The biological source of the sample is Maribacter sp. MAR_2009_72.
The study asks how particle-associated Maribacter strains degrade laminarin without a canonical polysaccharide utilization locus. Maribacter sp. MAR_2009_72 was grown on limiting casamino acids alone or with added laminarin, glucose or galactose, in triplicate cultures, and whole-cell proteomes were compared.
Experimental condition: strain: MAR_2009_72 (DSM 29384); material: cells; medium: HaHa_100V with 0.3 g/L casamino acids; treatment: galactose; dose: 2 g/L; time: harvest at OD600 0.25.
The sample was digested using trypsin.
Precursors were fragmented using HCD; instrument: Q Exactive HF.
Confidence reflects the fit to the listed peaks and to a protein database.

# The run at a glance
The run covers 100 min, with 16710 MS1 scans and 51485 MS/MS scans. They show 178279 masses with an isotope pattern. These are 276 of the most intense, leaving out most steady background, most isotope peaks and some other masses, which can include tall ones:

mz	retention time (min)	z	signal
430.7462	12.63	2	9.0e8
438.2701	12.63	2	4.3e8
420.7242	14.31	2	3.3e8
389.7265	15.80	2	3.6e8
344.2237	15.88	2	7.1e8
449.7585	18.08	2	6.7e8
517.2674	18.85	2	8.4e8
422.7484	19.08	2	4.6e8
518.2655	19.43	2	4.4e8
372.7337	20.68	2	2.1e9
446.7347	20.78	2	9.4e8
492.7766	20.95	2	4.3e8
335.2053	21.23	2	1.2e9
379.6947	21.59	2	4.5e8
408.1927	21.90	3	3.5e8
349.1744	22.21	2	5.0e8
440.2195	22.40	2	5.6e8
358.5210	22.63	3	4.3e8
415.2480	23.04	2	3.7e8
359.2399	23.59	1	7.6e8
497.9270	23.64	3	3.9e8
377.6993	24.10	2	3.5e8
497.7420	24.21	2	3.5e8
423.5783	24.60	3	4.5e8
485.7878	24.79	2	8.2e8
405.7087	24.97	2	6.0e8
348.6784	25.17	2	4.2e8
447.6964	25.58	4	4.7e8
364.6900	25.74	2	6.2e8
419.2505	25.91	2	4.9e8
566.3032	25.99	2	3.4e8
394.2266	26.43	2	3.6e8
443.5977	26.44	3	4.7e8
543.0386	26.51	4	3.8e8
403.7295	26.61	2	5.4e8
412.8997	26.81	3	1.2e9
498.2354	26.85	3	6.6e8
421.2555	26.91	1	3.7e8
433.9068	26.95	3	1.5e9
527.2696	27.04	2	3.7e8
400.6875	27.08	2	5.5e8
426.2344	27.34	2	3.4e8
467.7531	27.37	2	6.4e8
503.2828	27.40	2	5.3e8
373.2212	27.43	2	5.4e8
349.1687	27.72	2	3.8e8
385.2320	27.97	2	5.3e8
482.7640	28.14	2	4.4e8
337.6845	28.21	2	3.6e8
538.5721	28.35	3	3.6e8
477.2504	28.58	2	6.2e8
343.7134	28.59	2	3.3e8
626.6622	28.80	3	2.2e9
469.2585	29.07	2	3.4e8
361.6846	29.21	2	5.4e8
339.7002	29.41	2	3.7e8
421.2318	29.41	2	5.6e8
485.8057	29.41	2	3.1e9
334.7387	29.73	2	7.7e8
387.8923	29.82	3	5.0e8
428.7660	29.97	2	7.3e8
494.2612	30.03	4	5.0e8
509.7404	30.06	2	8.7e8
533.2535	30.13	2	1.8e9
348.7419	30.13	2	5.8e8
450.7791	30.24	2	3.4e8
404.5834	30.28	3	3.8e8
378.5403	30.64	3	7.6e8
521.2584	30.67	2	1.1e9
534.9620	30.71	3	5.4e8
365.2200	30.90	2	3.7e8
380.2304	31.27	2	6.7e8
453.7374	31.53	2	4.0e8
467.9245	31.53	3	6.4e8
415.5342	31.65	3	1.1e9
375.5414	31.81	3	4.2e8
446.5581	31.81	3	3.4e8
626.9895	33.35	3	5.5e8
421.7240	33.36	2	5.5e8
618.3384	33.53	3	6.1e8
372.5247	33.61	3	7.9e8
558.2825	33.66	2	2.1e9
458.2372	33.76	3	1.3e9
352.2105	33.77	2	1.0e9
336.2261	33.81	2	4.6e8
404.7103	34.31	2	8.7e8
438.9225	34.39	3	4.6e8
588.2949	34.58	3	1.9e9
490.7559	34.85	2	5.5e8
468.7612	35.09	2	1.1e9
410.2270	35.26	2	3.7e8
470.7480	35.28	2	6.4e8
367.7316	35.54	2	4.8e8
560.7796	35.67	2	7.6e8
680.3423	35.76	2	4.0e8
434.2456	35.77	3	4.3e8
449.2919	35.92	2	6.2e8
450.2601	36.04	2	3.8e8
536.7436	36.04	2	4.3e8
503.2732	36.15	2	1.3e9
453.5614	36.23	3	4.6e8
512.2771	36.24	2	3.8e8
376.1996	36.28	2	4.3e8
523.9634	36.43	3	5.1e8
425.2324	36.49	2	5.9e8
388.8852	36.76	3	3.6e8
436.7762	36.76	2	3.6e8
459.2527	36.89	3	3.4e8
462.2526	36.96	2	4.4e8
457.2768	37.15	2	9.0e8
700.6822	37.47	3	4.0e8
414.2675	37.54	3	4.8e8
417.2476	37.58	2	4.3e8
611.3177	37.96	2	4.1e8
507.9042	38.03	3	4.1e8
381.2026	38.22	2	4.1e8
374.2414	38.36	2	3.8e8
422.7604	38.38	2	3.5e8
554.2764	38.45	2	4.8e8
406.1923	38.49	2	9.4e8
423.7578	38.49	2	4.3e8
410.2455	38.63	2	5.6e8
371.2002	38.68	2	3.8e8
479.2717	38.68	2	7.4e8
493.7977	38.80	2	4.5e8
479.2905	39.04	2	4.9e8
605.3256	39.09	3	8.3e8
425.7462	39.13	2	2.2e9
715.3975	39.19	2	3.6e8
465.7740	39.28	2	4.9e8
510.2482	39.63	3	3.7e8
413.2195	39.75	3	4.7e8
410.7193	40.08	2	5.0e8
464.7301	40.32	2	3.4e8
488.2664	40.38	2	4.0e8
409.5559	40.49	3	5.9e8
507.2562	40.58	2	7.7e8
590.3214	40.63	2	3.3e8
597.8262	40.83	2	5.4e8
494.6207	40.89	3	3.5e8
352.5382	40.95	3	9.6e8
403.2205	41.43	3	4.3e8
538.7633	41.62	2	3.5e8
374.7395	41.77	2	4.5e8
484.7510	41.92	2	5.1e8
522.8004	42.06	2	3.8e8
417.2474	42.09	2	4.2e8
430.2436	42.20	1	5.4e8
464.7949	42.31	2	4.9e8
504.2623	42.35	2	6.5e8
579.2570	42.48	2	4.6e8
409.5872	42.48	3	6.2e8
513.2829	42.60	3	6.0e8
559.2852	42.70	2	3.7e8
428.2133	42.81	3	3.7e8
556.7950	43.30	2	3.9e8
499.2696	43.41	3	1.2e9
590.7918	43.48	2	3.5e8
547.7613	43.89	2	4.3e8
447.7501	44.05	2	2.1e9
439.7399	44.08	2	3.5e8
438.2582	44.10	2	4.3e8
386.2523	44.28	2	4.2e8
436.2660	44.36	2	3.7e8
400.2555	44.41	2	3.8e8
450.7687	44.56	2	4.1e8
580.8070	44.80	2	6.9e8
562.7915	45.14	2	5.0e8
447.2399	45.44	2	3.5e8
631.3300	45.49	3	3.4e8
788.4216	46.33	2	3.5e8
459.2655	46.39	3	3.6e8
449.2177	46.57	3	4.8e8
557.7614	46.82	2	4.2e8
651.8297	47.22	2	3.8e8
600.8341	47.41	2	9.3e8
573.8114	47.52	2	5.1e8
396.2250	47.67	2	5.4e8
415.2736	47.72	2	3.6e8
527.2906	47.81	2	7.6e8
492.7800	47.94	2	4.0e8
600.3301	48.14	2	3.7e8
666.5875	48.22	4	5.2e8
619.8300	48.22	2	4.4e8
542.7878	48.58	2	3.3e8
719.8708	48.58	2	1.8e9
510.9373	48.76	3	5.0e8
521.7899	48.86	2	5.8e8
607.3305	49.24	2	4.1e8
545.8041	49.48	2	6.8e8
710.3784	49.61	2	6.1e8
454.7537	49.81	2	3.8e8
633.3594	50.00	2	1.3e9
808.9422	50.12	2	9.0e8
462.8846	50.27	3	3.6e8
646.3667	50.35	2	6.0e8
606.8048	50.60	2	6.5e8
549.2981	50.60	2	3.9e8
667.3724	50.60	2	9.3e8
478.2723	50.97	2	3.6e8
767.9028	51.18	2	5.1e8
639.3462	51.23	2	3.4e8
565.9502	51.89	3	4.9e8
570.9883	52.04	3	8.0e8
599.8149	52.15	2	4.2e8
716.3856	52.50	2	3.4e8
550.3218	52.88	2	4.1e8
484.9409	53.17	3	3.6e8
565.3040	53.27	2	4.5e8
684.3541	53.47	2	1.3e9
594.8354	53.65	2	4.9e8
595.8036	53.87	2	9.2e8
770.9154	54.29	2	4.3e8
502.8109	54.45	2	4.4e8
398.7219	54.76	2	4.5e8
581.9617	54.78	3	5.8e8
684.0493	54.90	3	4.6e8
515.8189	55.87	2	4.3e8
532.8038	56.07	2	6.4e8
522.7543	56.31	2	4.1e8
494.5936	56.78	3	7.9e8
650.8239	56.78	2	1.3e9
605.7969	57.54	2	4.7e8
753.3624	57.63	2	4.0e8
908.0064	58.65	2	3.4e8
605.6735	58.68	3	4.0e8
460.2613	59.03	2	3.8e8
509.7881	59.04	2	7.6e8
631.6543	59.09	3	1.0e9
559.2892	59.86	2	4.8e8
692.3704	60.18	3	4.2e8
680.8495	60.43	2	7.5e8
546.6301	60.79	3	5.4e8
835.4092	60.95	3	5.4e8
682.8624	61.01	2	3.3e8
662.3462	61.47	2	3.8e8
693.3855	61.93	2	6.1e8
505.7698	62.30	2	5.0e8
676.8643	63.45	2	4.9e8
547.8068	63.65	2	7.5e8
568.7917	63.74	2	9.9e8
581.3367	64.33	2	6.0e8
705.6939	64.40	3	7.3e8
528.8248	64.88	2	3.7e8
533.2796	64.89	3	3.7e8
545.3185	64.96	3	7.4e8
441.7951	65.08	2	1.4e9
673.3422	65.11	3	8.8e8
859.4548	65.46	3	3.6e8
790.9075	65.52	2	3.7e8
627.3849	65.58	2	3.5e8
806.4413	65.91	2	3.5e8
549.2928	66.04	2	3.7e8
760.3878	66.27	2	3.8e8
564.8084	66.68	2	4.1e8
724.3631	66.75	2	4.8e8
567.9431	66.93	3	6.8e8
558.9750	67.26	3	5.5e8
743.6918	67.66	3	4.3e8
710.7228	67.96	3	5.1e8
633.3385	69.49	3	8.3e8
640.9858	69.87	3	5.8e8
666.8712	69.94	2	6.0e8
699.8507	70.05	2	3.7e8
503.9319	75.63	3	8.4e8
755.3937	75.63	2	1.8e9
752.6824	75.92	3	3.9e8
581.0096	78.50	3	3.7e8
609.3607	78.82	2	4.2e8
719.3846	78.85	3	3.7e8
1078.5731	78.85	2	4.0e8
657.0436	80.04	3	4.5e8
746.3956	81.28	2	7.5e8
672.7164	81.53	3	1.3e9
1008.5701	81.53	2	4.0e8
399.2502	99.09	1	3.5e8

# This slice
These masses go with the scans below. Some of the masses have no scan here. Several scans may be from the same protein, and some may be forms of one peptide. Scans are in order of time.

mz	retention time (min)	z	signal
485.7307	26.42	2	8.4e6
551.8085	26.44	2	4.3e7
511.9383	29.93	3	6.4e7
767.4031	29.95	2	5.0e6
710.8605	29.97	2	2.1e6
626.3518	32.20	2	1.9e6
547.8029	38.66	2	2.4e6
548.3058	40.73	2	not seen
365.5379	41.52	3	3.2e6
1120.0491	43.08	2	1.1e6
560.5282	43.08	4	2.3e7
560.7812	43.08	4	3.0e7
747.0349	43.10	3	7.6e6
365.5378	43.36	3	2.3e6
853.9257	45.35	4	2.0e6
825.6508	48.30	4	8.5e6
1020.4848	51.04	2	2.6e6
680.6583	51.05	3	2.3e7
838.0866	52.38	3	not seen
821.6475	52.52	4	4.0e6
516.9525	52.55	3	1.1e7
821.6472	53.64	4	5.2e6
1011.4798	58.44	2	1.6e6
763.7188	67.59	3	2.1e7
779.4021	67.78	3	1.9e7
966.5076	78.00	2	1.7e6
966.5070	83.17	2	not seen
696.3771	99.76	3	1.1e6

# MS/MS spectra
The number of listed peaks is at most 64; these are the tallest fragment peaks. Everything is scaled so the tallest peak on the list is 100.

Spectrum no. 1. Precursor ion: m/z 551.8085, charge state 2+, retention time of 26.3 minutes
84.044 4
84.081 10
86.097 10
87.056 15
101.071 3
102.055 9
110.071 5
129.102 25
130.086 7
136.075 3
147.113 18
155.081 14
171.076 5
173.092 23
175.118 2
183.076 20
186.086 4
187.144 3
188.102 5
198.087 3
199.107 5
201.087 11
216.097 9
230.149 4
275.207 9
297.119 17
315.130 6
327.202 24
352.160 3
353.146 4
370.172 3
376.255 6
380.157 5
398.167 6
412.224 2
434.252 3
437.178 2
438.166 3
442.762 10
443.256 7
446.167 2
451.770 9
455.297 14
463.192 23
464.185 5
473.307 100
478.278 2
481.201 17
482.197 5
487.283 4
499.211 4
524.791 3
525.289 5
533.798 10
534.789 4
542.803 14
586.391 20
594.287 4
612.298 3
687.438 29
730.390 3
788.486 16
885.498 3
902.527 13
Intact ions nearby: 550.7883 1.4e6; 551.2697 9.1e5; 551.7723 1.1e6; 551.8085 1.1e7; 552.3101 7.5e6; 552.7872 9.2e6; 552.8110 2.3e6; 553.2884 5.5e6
Ion assignments:
mz,ion
473.307,y4
687.438,y6
129.102,y1-H2O
327.202,int PTK
173.092,a2
586.391,y5
183.076,b2-H2O
147.113,y1
297.119,b3-H2O
788.486,y7
87.056,imm. N
542.803,precursor-H2O^2
455.297,y4-H2O
902.527,y8
201.087,b2
442.762,y8-H2O^2
86.097,imm. L/I
84.081,imm. K-NH3
216.097,int NT
275.207,y2
102.055,a1
451.770,y8^2
130.086,y1-NH3
443.256,y8-NH3^2
398.167,b4-H2O
315.130,b3
376.255,y3
199.107,int PT
188.102,int NT-CO
230.149,int TK
84.044,imm. E-H2O
499.211,b5-H2O
487.283,y9^2
186.086,int AN
885.498,y8-NH3
612.298,b6-H2O
198.087,int NT-H2O
478.278,y9-H2O^2
Candidate sequences: {"EANTTIPTKK": 0.99}
Protein: Chaperone protein DnaK (dnaK, A0A1H4QIP0, Maribacter dokdonensis)

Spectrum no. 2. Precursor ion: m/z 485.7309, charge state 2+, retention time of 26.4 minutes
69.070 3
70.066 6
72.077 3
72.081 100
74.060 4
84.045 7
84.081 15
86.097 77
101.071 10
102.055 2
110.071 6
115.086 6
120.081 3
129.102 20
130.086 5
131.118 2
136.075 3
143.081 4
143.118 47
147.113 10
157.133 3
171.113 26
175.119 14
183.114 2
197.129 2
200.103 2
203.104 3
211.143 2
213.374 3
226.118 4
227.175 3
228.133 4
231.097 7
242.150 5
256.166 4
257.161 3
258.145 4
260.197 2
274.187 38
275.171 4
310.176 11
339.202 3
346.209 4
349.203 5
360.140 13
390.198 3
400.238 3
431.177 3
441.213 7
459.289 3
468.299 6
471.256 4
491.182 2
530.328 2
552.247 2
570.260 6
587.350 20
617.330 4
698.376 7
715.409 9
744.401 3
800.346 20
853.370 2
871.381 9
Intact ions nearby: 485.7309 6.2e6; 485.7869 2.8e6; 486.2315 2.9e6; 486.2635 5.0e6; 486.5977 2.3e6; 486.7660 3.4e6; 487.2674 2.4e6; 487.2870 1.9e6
Ion assignments:
mz,ion
72.081,imm. V
143.118,a2
171.113,b2
129.102,y1-H2O
800.346,y6
84.081,imm. K-NH3
360.140,int SE[Methyl]E
310.176,y2
147.113,y1
871.381,y7
84.045,imm. E-H2O
231.097,int SE[Methyl]
441.213,y3
570.260,y4
130.086,y1-NH3
258.145,b3
431.177,int ASE[Methyl]E
203.104,int SE[Methyl]-CO
136.075,imm. Y
552.247,y4-H2O
853.370,y7-H2O
102.055,imm. E
491.182,int SE[Methyl]EM
Candidate sequences: {"VASE[Methyl]EMYK": 0.90}
Protein: Chaperone protein DnaK (dnaK, A0A1H4QIP0, Maribacter dokdonensis)

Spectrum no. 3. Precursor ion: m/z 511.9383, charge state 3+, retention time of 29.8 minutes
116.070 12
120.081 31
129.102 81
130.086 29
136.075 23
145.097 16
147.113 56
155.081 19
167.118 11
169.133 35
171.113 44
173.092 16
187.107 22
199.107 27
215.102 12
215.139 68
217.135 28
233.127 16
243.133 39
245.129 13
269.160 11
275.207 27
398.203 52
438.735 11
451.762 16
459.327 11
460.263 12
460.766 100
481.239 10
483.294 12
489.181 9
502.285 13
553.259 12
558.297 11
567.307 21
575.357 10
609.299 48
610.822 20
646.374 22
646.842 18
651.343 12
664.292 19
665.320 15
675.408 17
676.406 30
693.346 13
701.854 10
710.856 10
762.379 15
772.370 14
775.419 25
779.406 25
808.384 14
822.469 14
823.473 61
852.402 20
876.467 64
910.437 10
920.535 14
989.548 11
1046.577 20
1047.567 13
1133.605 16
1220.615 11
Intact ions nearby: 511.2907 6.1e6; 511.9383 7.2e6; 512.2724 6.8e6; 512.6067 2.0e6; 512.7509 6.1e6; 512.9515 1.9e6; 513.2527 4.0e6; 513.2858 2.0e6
Ion assignments:
mz,ion
129.102,y1-H2O
215.139,a2
876.467,y7
147.113,y1
243.133,b2
130.086,y1-NH3
275.207,y2
775.419,y6
646.374,y5
567.307,y10^2
610.822,y11^2
1046.577,y9
1133.605,y10
989.548,y8
558.297,y10-H2O^2
438.735,y7^2
710.856,y13^2
701.854,y13-H2O^2
489.181,int TEEE
Candidate sequences: {"IEASSGLTEEEIKK": 0.99}
Protein: Chaperone protein DnaK (dnaK, A0A1H4QIP0, Maribacter dokdonensis)

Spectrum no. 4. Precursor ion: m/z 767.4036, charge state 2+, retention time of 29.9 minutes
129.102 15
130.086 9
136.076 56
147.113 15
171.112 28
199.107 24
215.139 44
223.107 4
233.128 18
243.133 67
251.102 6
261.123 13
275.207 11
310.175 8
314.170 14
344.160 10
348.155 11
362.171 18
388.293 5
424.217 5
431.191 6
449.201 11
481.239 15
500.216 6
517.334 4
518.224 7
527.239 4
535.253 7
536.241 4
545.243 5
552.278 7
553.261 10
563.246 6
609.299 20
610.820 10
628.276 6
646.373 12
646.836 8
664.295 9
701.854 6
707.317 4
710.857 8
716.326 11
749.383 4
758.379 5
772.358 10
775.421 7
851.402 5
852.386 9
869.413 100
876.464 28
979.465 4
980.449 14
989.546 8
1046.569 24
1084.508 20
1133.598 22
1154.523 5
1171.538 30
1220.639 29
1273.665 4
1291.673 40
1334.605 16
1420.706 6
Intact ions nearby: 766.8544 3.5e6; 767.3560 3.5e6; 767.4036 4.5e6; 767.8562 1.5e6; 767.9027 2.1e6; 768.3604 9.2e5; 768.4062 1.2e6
The same neutral mass as scan 3, in a different charge state and at about the same time. Recurring here: scan 3's y5, y6, y7, y8, y9, y10, y11^2 and y13^2.
Ion assignments:
mz,ion
243.133,b2
215.139,a2
1291.673,y12
1220.639,y11
876.464,y7
171.112,int GL
1046.569,y9
1133.598,y10
147.113,y1
129.102,y1-H2O
314.170,b3
646.373,y5
275.207,y2
610.820,y11^2
130.086,y1-NH3
989.546,y8
710.857,y13^2
775.421,y6
701.854,y13-H2O^2
1420.706,y13
758.379,y6-NH3
388.293,y3
517.334,y4
527.239,b6-H2O
1273.665,y12-H2O
Candidate sequences: {"IEASSGLTEEEIKK": 0.99}
Protein: Chaperone protein DnaK (dnaK, A0A1H4QIP0, Maribacter dokdonensis)
Probably co-isolated: TPYSSQPYGAGNYK/2 at m/z 766.86, with b2 199.107, y2 310.175, b3 362.171, y3 424.217, b4 449.201, y4 481.239, y5 552.278, y6 609.299, b6 664.295, y7 772.358, y8 869.413, y10 1084.508, y11 1171.538, y12 1334.605

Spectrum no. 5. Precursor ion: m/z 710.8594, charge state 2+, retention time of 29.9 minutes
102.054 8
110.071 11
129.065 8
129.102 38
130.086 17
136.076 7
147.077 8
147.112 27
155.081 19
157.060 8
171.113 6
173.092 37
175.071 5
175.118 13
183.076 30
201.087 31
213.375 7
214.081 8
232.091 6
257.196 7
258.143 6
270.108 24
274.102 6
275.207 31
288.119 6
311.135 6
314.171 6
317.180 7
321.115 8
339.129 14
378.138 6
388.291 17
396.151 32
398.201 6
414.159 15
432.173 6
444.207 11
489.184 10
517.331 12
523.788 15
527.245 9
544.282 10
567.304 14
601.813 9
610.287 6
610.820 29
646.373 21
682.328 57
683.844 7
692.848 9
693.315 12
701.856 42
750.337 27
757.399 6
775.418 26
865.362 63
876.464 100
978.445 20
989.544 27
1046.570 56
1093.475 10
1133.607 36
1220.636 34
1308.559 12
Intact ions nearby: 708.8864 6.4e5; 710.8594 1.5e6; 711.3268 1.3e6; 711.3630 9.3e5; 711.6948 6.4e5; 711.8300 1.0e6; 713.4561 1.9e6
Against scan 4, this peptide measures about 113.09 Da lighter. The two peak together, so the shorter may have broken off the longer in the ion source. Recurring here: scan 4's y5, y6, y7, y8, y9, y10, y11 and y11^2. Shifted by that mass: scan 4's b3 to 201.087 (b2 here).
Ion assignments:
mz,ion
876.464,y7
1046.570,y9
701.856,precursor-H2O^2
129.102,y1-H2O
173.092,a2
1133.607,y10
1220.636,y11
275.207,y2
201.087,b2
183.076,b2-H2O
610.820,y11^2
147.112,y1
989.544,y8
775.418,y6
270.108,b3-H2O
646.373,y5
130.086,y1-NH3
388.291,y3
414.159,b5-H2O
523.788,y9^2
567.304,y10^2
517.331,y4
489.184,int TEEE
527.245,b6-H2O
601.813,y11-H2O^2
102.054,a1
214.081,int SSG-H2O
147.077,int SS-CO
157.060,int SS-H2O
257.196,y2-H2O
232.091,int SSG
288.119,b3
171.113,int GL
258.143,int SGL
432.173,b5
175.071,int SS
Candidate sequences: {"EASSGLTEEEIKK": 0.99}
Protein: Chaperone protein DnaK (dnaK, A0A1H4QIP0, Maribacter dokdonensis)

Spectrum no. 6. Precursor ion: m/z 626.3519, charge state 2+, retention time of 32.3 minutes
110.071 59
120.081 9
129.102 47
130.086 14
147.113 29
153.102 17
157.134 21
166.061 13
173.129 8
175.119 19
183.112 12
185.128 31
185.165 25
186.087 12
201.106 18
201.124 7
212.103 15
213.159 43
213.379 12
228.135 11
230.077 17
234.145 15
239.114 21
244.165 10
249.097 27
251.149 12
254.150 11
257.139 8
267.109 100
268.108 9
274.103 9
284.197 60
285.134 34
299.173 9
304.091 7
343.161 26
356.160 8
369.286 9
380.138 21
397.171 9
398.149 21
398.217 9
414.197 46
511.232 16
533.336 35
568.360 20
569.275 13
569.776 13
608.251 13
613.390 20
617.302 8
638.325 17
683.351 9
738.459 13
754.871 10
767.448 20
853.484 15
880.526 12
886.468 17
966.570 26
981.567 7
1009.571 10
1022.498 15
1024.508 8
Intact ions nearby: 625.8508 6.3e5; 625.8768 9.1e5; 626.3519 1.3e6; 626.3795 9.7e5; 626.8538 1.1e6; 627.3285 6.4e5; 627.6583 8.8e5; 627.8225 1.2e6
Ion assignments:
mz,ion
110.071,imm. H
285.134,b2
966.570,y9
568.360,y5
175.119,y1
853.484,y8
738.459,y7
120.081,imm. F
683.351,b6
398.217,b3
257.139,a2
Candidate sequences: {"FHLDGIPPAKR selected as M+1": 0.70}
Protein: Chaperone protein DnaK (dnaK, A0A1H4QIP0, Maribacter dokdonensis), if the peptide is right

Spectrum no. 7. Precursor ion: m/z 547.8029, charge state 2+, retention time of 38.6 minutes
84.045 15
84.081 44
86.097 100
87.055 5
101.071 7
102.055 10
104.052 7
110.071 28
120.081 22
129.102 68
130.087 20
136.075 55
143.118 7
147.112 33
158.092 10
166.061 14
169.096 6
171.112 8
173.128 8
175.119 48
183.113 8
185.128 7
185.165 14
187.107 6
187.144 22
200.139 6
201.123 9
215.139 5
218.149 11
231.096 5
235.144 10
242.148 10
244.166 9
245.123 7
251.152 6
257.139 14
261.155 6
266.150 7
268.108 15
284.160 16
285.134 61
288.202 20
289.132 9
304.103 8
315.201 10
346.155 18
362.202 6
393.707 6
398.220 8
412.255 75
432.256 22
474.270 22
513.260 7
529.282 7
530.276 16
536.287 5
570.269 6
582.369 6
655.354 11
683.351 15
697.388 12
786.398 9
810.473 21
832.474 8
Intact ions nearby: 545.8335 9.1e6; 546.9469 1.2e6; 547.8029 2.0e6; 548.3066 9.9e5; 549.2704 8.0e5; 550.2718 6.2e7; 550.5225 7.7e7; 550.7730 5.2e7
Ion assignments:
mz,ion
86.097,imm. L/I
412.255,y4
129.102,y1-H2O
285.134,b2
84.081,imm. K-NH3
147.112,y1
110.071,imm. H
120.081,imm. F
474.270,y9^2
810.473,y8
130.087,y1-NH3
683.351,b6
257.139,a2
697.388,y7
218.149,y2
655.354,a6
315.201,y3
201.123,y2-NH3
171.112,int GI
398.220,b3
143.118,int GI-CO
266.150,int PPA
570.269,b5
251.152,int HL
200.139,y2-H2O
582.369,y6
169.096,int PA
Candidate sequences: {"FHLDGIPPAK": 0.99}
Protein: Chaperone protein DnaK (dnaK, A0A1H4QIP0, Maribacter dokdonensis)

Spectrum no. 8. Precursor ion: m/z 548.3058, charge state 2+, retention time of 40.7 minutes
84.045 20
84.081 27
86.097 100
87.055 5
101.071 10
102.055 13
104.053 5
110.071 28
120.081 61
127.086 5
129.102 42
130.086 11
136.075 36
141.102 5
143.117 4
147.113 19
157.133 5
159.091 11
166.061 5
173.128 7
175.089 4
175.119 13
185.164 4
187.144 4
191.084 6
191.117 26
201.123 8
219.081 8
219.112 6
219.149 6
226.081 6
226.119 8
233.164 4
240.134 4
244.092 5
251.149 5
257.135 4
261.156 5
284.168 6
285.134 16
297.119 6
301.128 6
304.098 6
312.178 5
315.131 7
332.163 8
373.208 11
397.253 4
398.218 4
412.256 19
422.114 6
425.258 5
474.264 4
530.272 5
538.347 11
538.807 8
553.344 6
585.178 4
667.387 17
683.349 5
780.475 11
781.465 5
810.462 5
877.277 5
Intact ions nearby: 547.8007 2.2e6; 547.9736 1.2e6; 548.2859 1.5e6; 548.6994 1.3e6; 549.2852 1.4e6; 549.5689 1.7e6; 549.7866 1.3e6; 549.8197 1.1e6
Ion assignments:
mz,ion
86.097,imm. L/I
120.081,imm. F
129.102,y1-H2O
110.071,imm. H
84.081,imm. K-NH3
412.256,y4
147.113,y1
285.134,b2
130.086,y1-NH3
201.123,y2-NH3
810.462,y8
683.349,b6
474.264,y9^2
398.218,b3
Candidate sequences: {"FHLDGIPPAK selected as M+1": 0.98}
Protein: Chaperone protein DnaK (dnaK, A0A1H4QIP0, Maribacter dokdonensis)

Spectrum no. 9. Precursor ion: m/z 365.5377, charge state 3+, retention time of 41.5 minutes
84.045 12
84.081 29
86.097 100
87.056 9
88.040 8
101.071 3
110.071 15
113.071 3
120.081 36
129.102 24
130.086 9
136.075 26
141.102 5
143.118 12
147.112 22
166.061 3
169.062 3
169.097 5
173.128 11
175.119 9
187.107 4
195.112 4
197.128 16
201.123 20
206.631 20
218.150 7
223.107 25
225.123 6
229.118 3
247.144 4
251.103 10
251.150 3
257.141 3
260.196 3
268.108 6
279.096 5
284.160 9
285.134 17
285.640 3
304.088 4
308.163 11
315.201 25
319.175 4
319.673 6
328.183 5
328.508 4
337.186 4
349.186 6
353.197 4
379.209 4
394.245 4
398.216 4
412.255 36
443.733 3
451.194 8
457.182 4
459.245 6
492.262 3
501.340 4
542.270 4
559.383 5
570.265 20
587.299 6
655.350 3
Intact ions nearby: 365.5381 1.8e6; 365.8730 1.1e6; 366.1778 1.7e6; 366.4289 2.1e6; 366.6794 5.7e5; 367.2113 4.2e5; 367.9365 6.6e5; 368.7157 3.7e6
Same neutral mass as scan 7, in a different charge state, but 3 min later. Shared peaks include that scan's b2, b3, b5, y1, y2, y3 and y4.
Ion assignments:
mz,ion
86.097,imm. L/I
120.081,imm. F
412.255,y4
84.081,imm. K-NH3
315.201,y3
129.102,y1-H2O
147.112,y1
206.631,y4^2
570.265,b5
201.123,y2-NH3
285.134,b2
110.071,imm. H
130.086,y1-NH3
88.040,imm. D
218.150,y2
141.102,int PA-CO
169.097,int PA
542.270,a5
394.245,y4-H2O
398.216,b3
195.112,int PP
251.150,int HL
229.118,int LD
257.141,a2
285.640,b5^2
Candidate sequences: {"FHLDGIPPAK": 0.99}
Protein: Chaperone protein DnaK (dnaK, A0A1H4QIP0, Maribacter dokdonensis)

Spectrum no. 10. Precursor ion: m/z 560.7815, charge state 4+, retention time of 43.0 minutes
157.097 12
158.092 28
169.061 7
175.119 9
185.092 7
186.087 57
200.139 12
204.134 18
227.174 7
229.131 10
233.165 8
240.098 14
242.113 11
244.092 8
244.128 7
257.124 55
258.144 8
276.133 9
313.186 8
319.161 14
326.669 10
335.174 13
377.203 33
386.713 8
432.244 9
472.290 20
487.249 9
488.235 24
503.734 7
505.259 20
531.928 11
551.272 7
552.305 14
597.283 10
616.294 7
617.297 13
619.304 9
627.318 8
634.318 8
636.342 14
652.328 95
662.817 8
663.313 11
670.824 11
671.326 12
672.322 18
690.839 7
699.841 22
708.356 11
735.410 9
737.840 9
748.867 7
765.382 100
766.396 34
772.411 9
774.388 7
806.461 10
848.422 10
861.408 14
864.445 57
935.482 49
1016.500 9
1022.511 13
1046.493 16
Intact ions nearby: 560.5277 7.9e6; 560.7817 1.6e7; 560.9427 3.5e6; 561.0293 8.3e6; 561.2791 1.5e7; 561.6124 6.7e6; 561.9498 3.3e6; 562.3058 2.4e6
Ion assignments:
mz,ion
652.328,y5
377.203,y3
488.235,y4-NH3
505.259,y4
672.322,b13^2
861.408,y15-NH3^2
617.297,b6 13C
200.139,b2
663.313,b13-H2O^2
326.669,y5^2
487.249,y4-H2O
737.840,b14^2
244.092,int ADG
634.318,y5-H2O
258.144,y2-H2O
616.294,b6
244.128,y4-H2O^2
Candidate sequences: {"AKETADKLNEADGMIFQTEK selected as M+1": 0.90}
Protein: Chaperone protein DnaK (dnaK, A0A1H4QIP0, Maribacter dokdonensis)

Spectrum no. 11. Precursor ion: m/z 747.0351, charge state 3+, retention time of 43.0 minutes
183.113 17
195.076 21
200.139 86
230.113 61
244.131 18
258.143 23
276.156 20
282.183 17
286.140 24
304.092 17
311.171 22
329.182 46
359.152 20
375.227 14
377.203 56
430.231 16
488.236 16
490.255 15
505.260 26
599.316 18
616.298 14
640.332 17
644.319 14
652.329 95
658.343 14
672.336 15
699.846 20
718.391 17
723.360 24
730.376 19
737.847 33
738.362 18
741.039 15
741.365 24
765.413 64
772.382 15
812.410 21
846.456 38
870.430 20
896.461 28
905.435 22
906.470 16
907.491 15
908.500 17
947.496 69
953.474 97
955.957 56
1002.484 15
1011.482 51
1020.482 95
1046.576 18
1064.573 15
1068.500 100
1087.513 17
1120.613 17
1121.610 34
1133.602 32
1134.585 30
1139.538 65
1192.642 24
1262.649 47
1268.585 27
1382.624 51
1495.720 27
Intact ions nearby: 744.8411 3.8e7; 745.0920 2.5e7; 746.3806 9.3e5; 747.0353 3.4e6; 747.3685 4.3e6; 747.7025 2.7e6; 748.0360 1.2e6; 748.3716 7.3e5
Ion assignments:
mz,ion
1068.500,y9
953.474,y8
1020.482,y18^2
652.329,y5
200.139,b2
1139.538,y10
765.413,y6
377.203,y3
955.957,y17^2
1011.482,y18-H2O^2
1382.624,y12
329.182,b3
737.847,b14^2
896.461,y7
1268.585,y11
1495.720,y13
505.260,y4
723.360,y19^3
741.365,precursor-NH3^3
258.143,y2-H2O
905.435,y16^2
311.171,b3-H2O
812.410,y14^2
276.156,y2
244.131,y4-H2O^2
183.113,b2-NH3
488.236,y4-NH3
430.231,b4
741.039,precursor-H2O^3
616.298,b6
Candidate sequences: {"AKETADKLNEADGMIFQTEK": 0.99}
Protein: Chaperone protein DnaK (dnaK, A0A1H4QIP0, Maribacter dokdonensis)
Probably co-isolated: TQESVTGSVLDVEK/2 at m/z 746.38, with b2 230.113, y8 846.456, y10 1046.576, y11 1133.602, y12 1262.649

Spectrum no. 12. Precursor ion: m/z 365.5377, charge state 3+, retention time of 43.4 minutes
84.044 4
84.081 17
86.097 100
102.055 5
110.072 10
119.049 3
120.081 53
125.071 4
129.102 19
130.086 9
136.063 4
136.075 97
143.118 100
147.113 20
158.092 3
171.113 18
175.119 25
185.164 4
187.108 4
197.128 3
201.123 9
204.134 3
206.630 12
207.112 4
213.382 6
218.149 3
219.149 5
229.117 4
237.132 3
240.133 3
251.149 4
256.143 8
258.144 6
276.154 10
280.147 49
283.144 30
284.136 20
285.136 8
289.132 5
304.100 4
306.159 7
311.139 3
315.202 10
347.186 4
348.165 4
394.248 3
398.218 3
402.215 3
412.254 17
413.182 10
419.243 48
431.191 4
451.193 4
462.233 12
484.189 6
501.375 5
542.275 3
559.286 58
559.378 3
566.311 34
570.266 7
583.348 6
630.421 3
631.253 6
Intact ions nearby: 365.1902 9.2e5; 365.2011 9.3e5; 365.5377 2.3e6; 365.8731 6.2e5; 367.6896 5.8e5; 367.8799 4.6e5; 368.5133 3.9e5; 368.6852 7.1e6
The same precursor as scan 9, but 2 min later. Shared peaks include that scan's b2, b3, b5, y1, y2, y3, y4 and y4^2.
Ion assignments:
mz,ion
86.097,imm. L/I
120.081,imm. F
147.113,y1
129.102,y1-H2O
84.081,imm. K-NH3
412.254,y4
206.630,y4^2
110.072,imm. H
315.202,y3
130.086,y1-NH3
201.123,y2-NH3
285.136,b2
570.266,b5
218.149,y2
542.275,a5
398.218,b3
Candidate sequences: {"FHLDGIPPAK": 0.99}
Protein: Chaperone protein DnaK (dnaK, A0A1H4QIP0, Maribacter dokdonensis)

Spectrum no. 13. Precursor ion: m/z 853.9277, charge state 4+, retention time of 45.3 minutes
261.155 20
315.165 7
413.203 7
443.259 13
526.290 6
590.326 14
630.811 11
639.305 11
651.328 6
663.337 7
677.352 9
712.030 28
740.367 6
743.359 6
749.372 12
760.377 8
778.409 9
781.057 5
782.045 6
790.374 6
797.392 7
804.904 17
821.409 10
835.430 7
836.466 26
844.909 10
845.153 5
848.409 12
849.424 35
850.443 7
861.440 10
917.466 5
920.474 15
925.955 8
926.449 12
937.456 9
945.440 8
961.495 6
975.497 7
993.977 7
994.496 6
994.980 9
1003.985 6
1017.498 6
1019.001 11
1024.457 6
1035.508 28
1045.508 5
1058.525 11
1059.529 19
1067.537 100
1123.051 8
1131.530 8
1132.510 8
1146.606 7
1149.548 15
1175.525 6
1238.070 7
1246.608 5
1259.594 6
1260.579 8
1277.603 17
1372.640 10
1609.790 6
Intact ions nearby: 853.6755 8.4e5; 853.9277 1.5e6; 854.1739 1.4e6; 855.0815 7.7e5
Ion assignments:
mz,ion
1067.537,y19^2
712.030,y19^3
1035.508,b10
261.155,y2
1277.603,b12
804.904,y14^2
920.474,b9
1149.548,b11
590.326,b5
443.259,b4
926.449,y16^2 13C
1019.001,y18^2
1058.525,y19-H2O^2
639.305,b12^2
861.440,y15^2
1372.640,y12
677.352,b6
778.409,b7
925.955,y16^2
1260.579,b12-NH3
1123.051,y20-NH3^2
1131.530,y10
1132.510,b11-NH3
945.440,y8
975.497,y17^2
413.203,int PSVE
315.165,int SQV
1259.594,y11
1017.498,b10-H2O
Candidate sequences: {"KSQVFSTAADNQPSVEIHVLQGERPMANDNK selected as M+2": 0.99}
Protein: Chaperone protein DnaK (dnaK, A0A1H4QIP0, Maribacter dokdonensis)

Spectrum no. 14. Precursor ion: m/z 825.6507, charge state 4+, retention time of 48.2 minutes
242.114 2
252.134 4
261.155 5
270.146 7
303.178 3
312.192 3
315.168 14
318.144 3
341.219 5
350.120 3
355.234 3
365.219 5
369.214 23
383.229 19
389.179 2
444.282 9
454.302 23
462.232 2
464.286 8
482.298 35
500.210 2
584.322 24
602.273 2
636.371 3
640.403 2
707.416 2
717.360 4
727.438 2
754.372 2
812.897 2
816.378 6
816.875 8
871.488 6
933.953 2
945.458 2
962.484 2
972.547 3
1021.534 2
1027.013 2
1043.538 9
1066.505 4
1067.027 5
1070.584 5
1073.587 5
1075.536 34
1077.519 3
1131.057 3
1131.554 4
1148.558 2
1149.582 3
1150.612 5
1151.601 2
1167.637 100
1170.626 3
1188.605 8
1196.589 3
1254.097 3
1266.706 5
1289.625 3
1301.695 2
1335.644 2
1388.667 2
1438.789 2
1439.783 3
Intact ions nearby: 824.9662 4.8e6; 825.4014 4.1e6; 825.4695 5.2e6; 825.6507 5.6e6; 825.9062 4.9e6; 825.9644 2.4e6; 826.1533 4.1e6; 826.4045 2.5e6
Ion assignments:
mz,ion
1075.536,y19^2
315.168,b3
1043.538,y19-CH4SO^2
261.155,y2
1067.027,y19-NH3^2
717.360,y19^3
1131.554,y20-NH3^2 13C
1196.589,y21^2
1254.097,y22^2
1289.625,y23^2
1131.057,y20-NH3^2
462.232,b4
1388.667,y12
933.953,y16^2
812.897,y14^2
1027.013,y18^2
Candidate sequences: {"SQVFSTAADNQPSVEIHVLQGERPM[Oxidation]ANDNK selected as M+1": 0.90}
Protein: Chaperone protein DnaK (dnaK, A0A1H4QIP0, Maribacter dokdonensis)

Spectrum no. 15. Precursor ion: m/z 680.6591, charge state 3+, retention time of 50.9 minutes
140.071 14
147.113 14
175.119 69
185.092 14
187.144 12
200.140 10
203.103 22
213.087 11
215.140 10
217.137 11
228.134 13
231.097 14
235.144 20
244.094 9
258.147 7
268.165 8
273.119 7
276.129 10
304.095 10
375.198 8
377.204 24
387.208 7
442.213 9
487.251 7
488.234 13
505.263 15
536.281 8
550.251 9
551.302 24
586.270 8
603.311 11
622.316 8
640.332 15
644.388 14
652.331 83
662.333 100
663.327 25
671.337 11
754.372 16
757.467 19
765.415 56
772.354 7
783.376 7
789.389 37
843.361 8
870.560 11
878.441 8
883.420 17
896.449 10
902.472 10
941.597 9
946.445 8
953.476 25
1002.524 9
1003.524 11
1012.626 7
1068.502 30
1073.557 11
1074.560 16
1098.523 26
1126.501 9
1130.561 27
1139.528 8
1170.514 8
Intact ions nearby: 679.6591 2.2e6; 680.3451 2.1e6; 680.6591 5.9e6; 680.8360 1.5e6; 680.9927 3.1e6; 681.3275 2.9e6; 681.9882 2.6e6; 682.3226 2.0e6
Compared with scan 11, the neutral mass is about 199.13 Da lighter. Recurring here: that scan's y3, y4, y5, y6, y7, y8, y9 and y10. Shifted by that mass: that scan's b4 to 231.097 (b2 here).
Ion assignments:
mz,ion
652.331,y5
765.415,y6
1068.502,y9
953.476,y8
377.204,y3
203.103,a2
883.420,b8-H2O
754.372,b7-H2O
640.332,b6-H2O
505.263,y4
147.113,y1
231.097,b2
488.234,y4-NH3
213.087,b2-H2O
896.449,y7
304.095,int DGM
1126.501,b11-H2O
442.213,b8-H2O^2
244.094,int ADG
878.441,y7-H2O
1139.528,y10
487.251,y4-H2O
258.147,y2-H2O
Candidate sequences: {"ETADKLNEADGMIFQTEK": 0.99}
Protein: Chaperone protein DnaK (dnaK, A0A1H4QIP0, Maribacter dokdonensis)

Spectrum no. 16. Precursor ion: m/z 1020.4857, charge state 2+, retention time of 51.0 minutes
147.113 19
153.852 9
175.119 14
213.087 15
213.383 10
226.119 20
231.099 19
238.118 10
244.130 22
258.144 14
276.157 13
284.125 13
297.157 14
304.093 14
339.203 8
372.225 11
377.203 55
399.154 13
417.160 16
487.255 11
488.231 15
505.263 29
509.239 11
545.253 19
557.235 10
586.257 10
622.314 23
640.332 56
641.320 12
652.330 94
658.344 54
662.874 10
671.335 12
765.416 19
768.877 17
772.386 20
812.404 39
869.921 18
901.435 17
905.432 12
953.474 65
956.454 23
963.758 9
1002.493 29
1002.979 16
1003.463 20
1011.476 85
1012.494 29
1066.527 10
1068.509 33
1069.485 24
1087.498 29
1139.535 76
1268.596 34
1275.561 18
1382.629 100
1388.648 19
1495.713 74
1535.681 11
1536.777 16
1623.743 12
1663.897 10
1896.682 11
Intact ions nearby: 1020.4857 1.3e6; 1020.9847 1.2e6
The same neutral mass as scan 15, in a different charge state and at about the same time. The peaks in common include scan 15's y1, y3, y4, y5, y6, y8, y9 and y10.
Ion assignments:
mz,ion
1382.629,y12
652.330,y5
1011.476,precursor-H2O^2
1139.535,y10
1495.713,y13
953.474,y8
640.332,b6-H2O
377.203,y3
658.344,b6
812.404,y14^2
1268.596,y11
1068.509,y9
505.263,y4
1087.498,b10
1069.485,b10-H2O
244.130,int DK
772.386,b7
545.253,b5
147.113,y1
1388.648,b13
765.416,y6
231.099,b2
1275.561,b12
869.921,y15^2
901.435,b8
417.160,b4
488.231,y4-NH3
213.087,b2-H2O
258.144,y2-H2O
399.154,b4-H2O
284.125,b3-H2O
276.157,y2
905.432,y16^2
641.320,b6-NH3
1535.681,b14
487.255,y4-H2O
Candidate sequences: {"ETADKLNEADGMIFQTEK": 0.99}
Protein: Chaperone protein DnaK (dnaK, A0A1H4QIP0, Maribacter dokdonensis)

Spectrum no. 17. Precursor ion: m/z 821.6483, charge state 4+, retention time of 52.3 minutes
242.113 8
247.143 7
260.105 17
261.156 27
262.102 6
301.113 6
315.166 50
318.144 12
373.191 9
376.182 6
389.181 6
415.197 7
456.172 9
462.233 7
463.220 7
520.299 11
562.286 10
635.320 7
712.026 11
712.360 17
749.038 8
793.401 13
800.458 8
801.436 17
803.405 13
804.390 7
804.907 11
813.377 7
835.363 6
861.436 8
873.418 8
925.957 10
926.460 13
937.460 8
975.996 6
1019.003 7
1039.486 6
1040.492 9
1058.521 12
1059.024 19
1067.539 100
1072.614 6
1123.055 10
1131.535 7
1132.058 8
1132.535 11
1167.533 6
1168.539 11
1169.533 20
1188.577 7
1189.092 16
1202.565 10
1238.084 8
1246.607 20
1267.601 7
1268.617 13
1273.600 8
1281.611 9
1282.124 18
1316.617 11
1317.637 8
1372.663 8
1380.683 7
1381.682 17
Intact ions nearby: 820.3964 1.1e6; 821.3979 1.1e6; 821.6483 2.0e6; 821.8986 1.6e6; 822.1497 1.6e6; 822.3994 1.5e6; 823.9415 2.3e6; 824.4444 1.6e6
Ion assignments:
mz,ion
1067.539,y19^2
315.166,b3
261.156,y2
1246.607,y22^2
1059.024,y19-NH3^2
1282.124,y23^2
712.360,y19^3 13C
1189.092,y21^2
926.460,y16^2 13C
1058.521,y19-H2O^2
712.026,y19^3
804.907,y14^2
1123.055,y20-H2O^2
925.957,y16^2
456.172,int DNQ[Deamidated]P
1317.637,y24^2
1132.058,y20^2
1372.663,y12
1273.600,y23-NH3^2
861.436,y15^2
1238.084,y22-NH3^2
462.233,b4
247.143,int VF
1019.003,y18^2
1131.535,y10
376.182,y3
301.113,int ADN
Candidate sequences: {"SQVFSTAADNQ[Deamidated]PSVEIHVLQGERPMANDNK": 0.70, "SQVFSTAADN[Deamidated]QPSVEIHVLQGERPMANDNK": 0.25}
Protein: Chaperone protein DnaK (dnaK, A0A1H4QIP0, Maribacter dokdonensis)

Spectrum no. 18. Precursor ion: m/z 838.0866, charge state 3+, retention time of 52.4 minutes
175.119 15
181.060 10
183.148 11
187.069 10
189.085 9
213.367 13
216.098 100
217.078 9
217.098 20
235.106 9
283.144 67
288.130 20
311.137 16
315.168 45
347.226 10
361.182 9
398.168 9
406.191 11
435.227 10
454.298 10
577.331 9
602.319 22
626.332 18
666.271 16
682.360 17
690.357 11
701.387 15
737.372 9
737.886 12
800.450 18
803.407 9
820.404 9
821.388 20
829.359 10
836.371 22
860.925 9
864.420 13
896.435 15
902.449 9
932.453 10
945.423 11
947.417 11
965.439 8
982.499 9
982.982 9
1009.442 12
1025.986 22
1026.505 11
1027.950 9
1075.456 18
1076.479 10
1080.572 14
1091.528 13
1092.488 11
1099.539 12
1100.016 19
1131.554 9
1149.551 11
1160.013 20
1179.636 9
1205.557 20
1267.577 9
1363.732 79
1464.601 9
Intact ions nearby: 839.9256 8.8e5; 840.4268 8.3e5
Ion assignments:
mz,ion
216.098,b2
1363.732,y12
315.168,b3
1025.986,y19^2
602.319,y5
682.360,y12^2
896.435,y16^2
175.119,y1
701.387,y6
1080.572,y9
737.886,y13-NH3^2
1099.539,y20^2
860.925,y15^2
1179.636,y10
982.499,y18^2
803.407,y14^2
361.182,y3
Candidate sequences: {"SQVFSTAADNQPSVEIHVLQGER": 0.99}
Protein: Chaperone protein DnaK (dnaK, A0A1H4QIP0, Maribacter dokdonensis)

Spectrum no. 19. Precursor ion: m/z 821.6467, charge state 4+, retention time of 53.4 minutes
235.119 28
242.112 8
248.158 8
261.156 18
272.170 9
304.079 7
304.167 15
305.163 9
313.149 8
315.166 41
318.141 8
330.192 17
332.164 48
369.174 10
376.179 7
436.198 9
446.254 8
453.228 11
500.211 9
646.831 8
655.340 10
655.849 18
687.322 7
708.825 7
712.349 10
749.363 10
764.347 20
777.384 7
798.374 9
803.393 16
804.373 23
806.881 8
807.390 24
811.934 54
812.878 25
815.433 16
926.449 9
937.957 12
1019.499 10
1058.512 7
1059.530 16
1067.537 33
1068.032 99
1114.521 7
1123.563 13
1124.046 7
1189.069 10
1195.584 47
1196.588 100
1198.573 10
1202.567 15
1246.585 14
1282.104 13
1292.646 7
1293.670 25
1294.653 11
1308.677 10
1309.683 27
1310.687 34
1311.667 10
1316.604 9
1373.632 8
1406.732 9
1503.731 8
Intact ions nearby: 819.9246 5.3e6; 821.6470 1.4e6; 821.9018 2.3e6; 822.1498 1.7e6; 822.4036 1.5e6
Compared with scan 18, the neutral mass is about 771.32 Da heavier. Recurring here: that scan's b3. Moved by the same mass, divided by the ion's charge: scan 18's y5 to 1373.632 (y12 here), y12^2 to 1068.032 (y19^2 here), y14^2 to 1189.069 (y21^2 here), y16^2 to 1282.104 (y23^2 here).
Ion assignments:
mz,ion
1068.032,y19^2
315.166,b3
1067.537,b20-H2O^2
261.156,y2
1059.530,y19-NH3^2
1246.585,b12
1123.563,y20-NH3^2
1282.104,y23^2
1189.069,y21^2
712.349,y19^3
1019.499,y18^2
926.449,y16^2
1373.632,y12
313.149,int QPS
376.179,y3
687.322,y12^2
Candidate sequences: {"SQVFSTAADNQPSVEIHVLQGERPMAN[Deamidated]DNK": 0.55, "SQVFSTAADNQPSVEIHVLQ[Deamidated]GERPMANDNK": 0.25}
Protein: Chaperone protein DnaK (dnaK, A0A1H4QIP0, Maribacter dokdonensis)

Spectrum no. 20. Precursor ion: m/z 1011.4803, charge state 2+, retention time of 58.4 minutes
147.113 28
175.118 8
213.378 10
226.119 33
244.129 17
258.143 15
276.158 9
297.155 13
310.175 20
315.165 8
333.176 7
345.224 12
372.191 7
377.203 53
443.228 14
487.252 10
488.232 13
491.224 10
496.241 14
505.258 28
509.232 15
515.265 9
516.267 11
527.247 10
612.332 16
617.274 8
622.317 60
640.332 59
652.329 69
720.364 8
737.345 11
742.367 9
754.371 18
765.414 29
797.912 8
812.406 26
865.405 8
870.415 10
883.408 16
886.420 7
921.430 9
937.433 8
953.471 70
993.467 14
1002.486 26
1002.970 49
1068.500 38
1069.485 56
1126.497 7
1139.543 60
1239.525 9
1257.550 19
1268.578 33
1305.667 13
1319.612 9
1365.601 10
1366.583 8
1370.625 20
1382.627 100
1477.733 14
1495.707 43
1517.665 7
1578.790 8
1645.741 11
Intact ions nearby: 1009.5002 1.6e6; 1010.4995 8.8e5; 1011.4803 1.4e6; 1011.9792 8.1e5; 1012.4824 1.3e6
Ion assignments:
mz,ion
1382.627,y12
953.471,y8
652.329,y5
1139.543,y10
622.317,b6-H2O
640.332,b6
1069.485,b10
377.203,y3
1002.970,precursor-NH3^2
1495.707,y13
1068.500,y9
1268.578,y11
765.414,y6
505.258,y4
147.113,y1
1002.486,precursor-H2O^2
812.406,y14^2
1370.625,b13
1257.550,b12
754.371,b7
244.129,int DK
883.408,b8
612.332,a6
258.143,y2-H2O
509.232,b5-H2O
488.232,y4-NH3
737.345,b7-NH3
1645.741,b15
527.247,b5
487.252,y4-H2O
1365.601,y12-NH3
1239.525,b12-H2O
276.158,y2
865.405,b8-H2O
937.433,b9-NH3
315.165,int ADK
1126.497,b11
Candidate sequences: {"E[Dehydrated]TADKLNEADGMIFQTEK": 0.30, "ETAD[Dehydrated]KLNEADGMIFQTEK": 0.30, "ET[Dehydrated]ADKLNEADGMIFQTEK": 0.30}
Protein: Chaperone protein DnaK (dnaK, A0A1H4QIP0, Maribacter dokdonensis)

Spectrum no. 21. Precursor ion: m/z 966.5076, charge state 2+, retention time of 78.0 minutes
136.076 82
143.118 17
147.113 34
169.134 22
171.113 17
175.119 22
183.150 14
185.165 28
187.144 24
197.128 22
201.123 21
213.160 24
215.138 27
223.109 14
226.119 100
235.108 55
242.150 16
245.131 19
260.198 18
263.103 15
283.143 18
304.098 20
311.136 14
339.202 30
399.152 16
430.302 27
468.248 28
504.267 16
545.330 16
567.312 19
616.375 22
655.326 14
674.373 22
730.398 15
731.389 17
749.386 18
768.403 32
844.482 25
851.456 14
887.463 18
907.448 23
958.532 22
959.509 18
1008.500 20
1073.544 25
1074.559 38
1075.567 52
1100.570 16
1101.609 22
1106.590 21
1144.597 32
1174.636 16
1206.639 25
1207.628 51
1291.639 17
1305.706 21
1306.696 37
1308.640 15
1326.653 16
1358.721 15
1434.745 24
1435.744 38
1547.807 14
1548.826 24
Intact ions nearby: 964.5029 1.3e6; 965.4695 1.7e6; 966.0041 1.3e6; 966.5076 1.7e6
Ion assignments:
mz,ion
1207.628,y11
1435.744,y13
1306.696,y12
147.113,y1
339.202,int PQI
468.248,int PQIE
430.302,y4
844.482,y8
1548.826,y14
616.375,y6
1106.590,y10
567.312,int PQIEV
959.509,y9
887.463,y16^2
260.198,y2
731.389,y7
545.330,y5
Candidate sequences: {"GTPQIEVTFDIDAN[Deamidated]GIIK": 0.99}
Protein: Chaperone protein DnaK (dnaK, A0A1H4QIP0, Maribacter dokdonensis)

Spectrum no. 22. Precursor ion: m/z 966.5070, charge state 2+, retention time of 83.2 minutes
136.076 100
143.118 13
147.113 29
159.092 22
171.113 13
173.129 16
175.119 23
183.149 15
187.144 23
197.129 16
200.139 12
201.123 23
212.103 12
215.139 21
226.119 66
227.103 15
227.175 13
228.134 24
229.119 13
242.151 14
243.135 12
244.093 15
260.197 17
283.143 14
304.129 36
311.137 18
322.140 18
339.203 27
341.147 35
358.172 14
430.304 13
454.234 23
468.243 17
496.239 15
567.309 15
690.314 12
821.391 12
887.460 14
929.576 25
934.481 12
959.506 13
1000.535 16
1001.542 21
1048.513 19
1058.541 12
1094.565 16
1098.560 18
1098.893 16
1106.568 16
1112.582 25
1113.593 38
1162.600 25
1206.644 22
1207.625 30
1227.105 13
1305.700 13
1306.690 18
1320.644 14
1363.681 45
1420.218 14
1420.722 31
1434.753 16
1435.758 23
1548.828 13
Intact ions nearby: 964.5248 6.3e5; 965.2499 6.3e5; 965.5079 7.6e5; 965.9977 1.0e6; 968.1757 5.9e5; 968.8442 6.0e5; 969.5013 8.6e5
Same precursor as scan 21, but 5 min later. The peaks in common include that scan's y2, y4, y9, y10, y11, y12, y14 and y16^2.
Ion assignments:
mz,ion
1207.625,y11
147.113,y1
228.134,a3
1306.690,y12
260.197,y2
1106.568,y10
887.460,y16^2
959.506,y9
430.304,y4
1548.828,y14
Candidate sequences: {"GTPQIEVTFDIDAN[Deamidated]GIIK": 0.95}
Protein: Chaperone protein DnaK (dnaK, A0A1H4QIP0, Maribacter dokdonensis)

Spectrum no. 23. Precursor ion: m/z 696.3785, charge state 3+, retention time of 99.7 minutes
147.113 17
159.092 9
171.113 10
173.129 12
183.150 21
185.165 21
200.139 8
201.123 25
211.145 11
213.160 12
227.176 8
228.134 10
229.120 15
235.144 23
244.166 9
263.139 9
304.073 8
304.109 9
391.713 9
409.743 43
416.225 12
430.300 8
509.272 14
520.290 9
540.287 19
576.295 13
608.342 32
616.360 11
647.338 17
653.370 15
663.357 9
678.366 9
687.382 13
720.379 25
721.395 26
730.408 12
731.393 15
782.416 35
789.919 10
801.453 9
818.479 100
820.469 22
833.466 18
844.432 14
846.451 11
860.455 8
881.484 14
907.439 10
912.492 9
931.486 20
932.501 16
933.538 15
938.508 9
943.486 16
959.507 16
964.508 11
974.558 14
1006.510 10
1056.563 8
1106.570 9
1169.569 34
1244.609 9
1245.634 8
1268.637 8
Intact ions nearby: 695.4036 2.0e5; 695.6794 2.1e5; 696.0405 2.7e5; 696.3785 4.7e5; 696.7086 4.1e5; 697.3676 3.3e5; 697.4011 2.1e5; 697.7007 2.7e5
Ion assignments:
mz,ion
782.416,b7
540.287,b5
147.113,y1
653.370,b6
881.484,b8
730.408,y7
964.508,b9-H2O
1244.609,b11
391.713,b7^2
430.300,y4
Candidate sequences: {"RGTPQIEVTFDIDANGIIK": 0.90}
Protein: Chaperone protein DnaK (dnaK, A0A1H4QIP0, Maribacter dokdonensis)

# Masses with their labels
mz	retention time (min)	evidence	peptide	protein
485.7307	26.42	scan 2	VASE[Methyl]EMYK	dnaK
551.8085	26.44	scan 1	EANTTIPTKK	dnaK
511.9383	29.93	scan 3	IEASSGLTEEEIKK	dnaK
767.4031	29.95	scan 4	IEASSGLTEEEIKK	dnaK
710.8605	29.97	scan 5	EASSGLTEEEIKK	dnaK
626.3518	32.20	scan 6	FHLDGIPPAKR selected as M+1 (uncertain)	dnaK, if the peptide is right
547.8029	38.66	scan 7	FHLDGIPPAK	dnaK
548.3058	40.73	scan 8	FHLDGIPPAK selected as M+1	dnaK
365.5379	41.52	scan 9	FHLDGIPPAK	dnaK
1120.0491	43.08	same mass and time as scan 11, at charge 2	AKETADKLNEADGMIFQTEK	dnaK
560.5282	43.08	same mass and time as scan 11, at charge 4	AKETADKLNEADGMIFQTEK	dnaK
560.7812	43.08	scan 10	AKETADKLNEADGMIFQTEK selected as M+1	dnaK
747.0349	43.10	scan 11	AKETADKLNEADGMIFQTEK	dnaK
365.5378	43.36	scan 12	FHLDGIPPAK	dnaK
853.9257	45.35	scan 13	KSQVFSTAADNQPSVEIHVLQGERPMANDNK selected as M+2	dnaK
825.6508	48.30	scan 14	SQVFSTAADNQPSVEIHVLQGERPM[Oxidation]ANDNK selected as M+1	dnaK
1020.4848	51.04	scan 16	ETADKLNEADGMIFQTEK	dnaK
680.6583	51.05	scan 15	ETADKLNEADGMIFQTEK	dnaK
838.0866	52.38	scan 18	SQVFSTAADNQPSVEIHVLQGER	dnaK
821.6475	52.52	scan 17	SQVFSTAADNQ[Deamidated]PSVEIHVLQGERPMANDNK (site uncertain)	dnaK
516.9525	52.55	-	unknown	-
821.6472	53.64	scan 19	SQVFSTAADNQPSVEIHVLQGERPMAN[Deamidated]DNK (site uncertain)	dnaK
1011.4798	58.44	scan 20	E[Dehydrated]TADKLNEADGMIFQTEK (site uncertain)	dnaK
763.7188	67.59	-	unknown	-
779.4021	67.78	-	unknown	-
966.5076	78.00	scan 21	GTPQIEVTFDIDAN[Deamidated]GIIK	dnaK
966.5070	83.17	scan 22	GTPQIEVTFDIDAN[Deamidated]GIIK	dnaK
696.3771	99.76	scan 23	RGTPQIEVTFDIDANGIIK	dnaK

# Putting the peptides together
- Scans 1, 2, 3, 4, 5, 7, 8, 9, 10, 11, 12, 13, 14, 15, 16, 17, 18, 19, 20, 21, 22 and 23: 12 peptides of Chaperone protein DnaK (dnaK, A0A1H4QIP0, Maribacter dokdonensis). These scans cover residues 407-446, 451-479, 495-508, 523-542 and 591-598 of its 634 residues. Scan 6 may belong here too.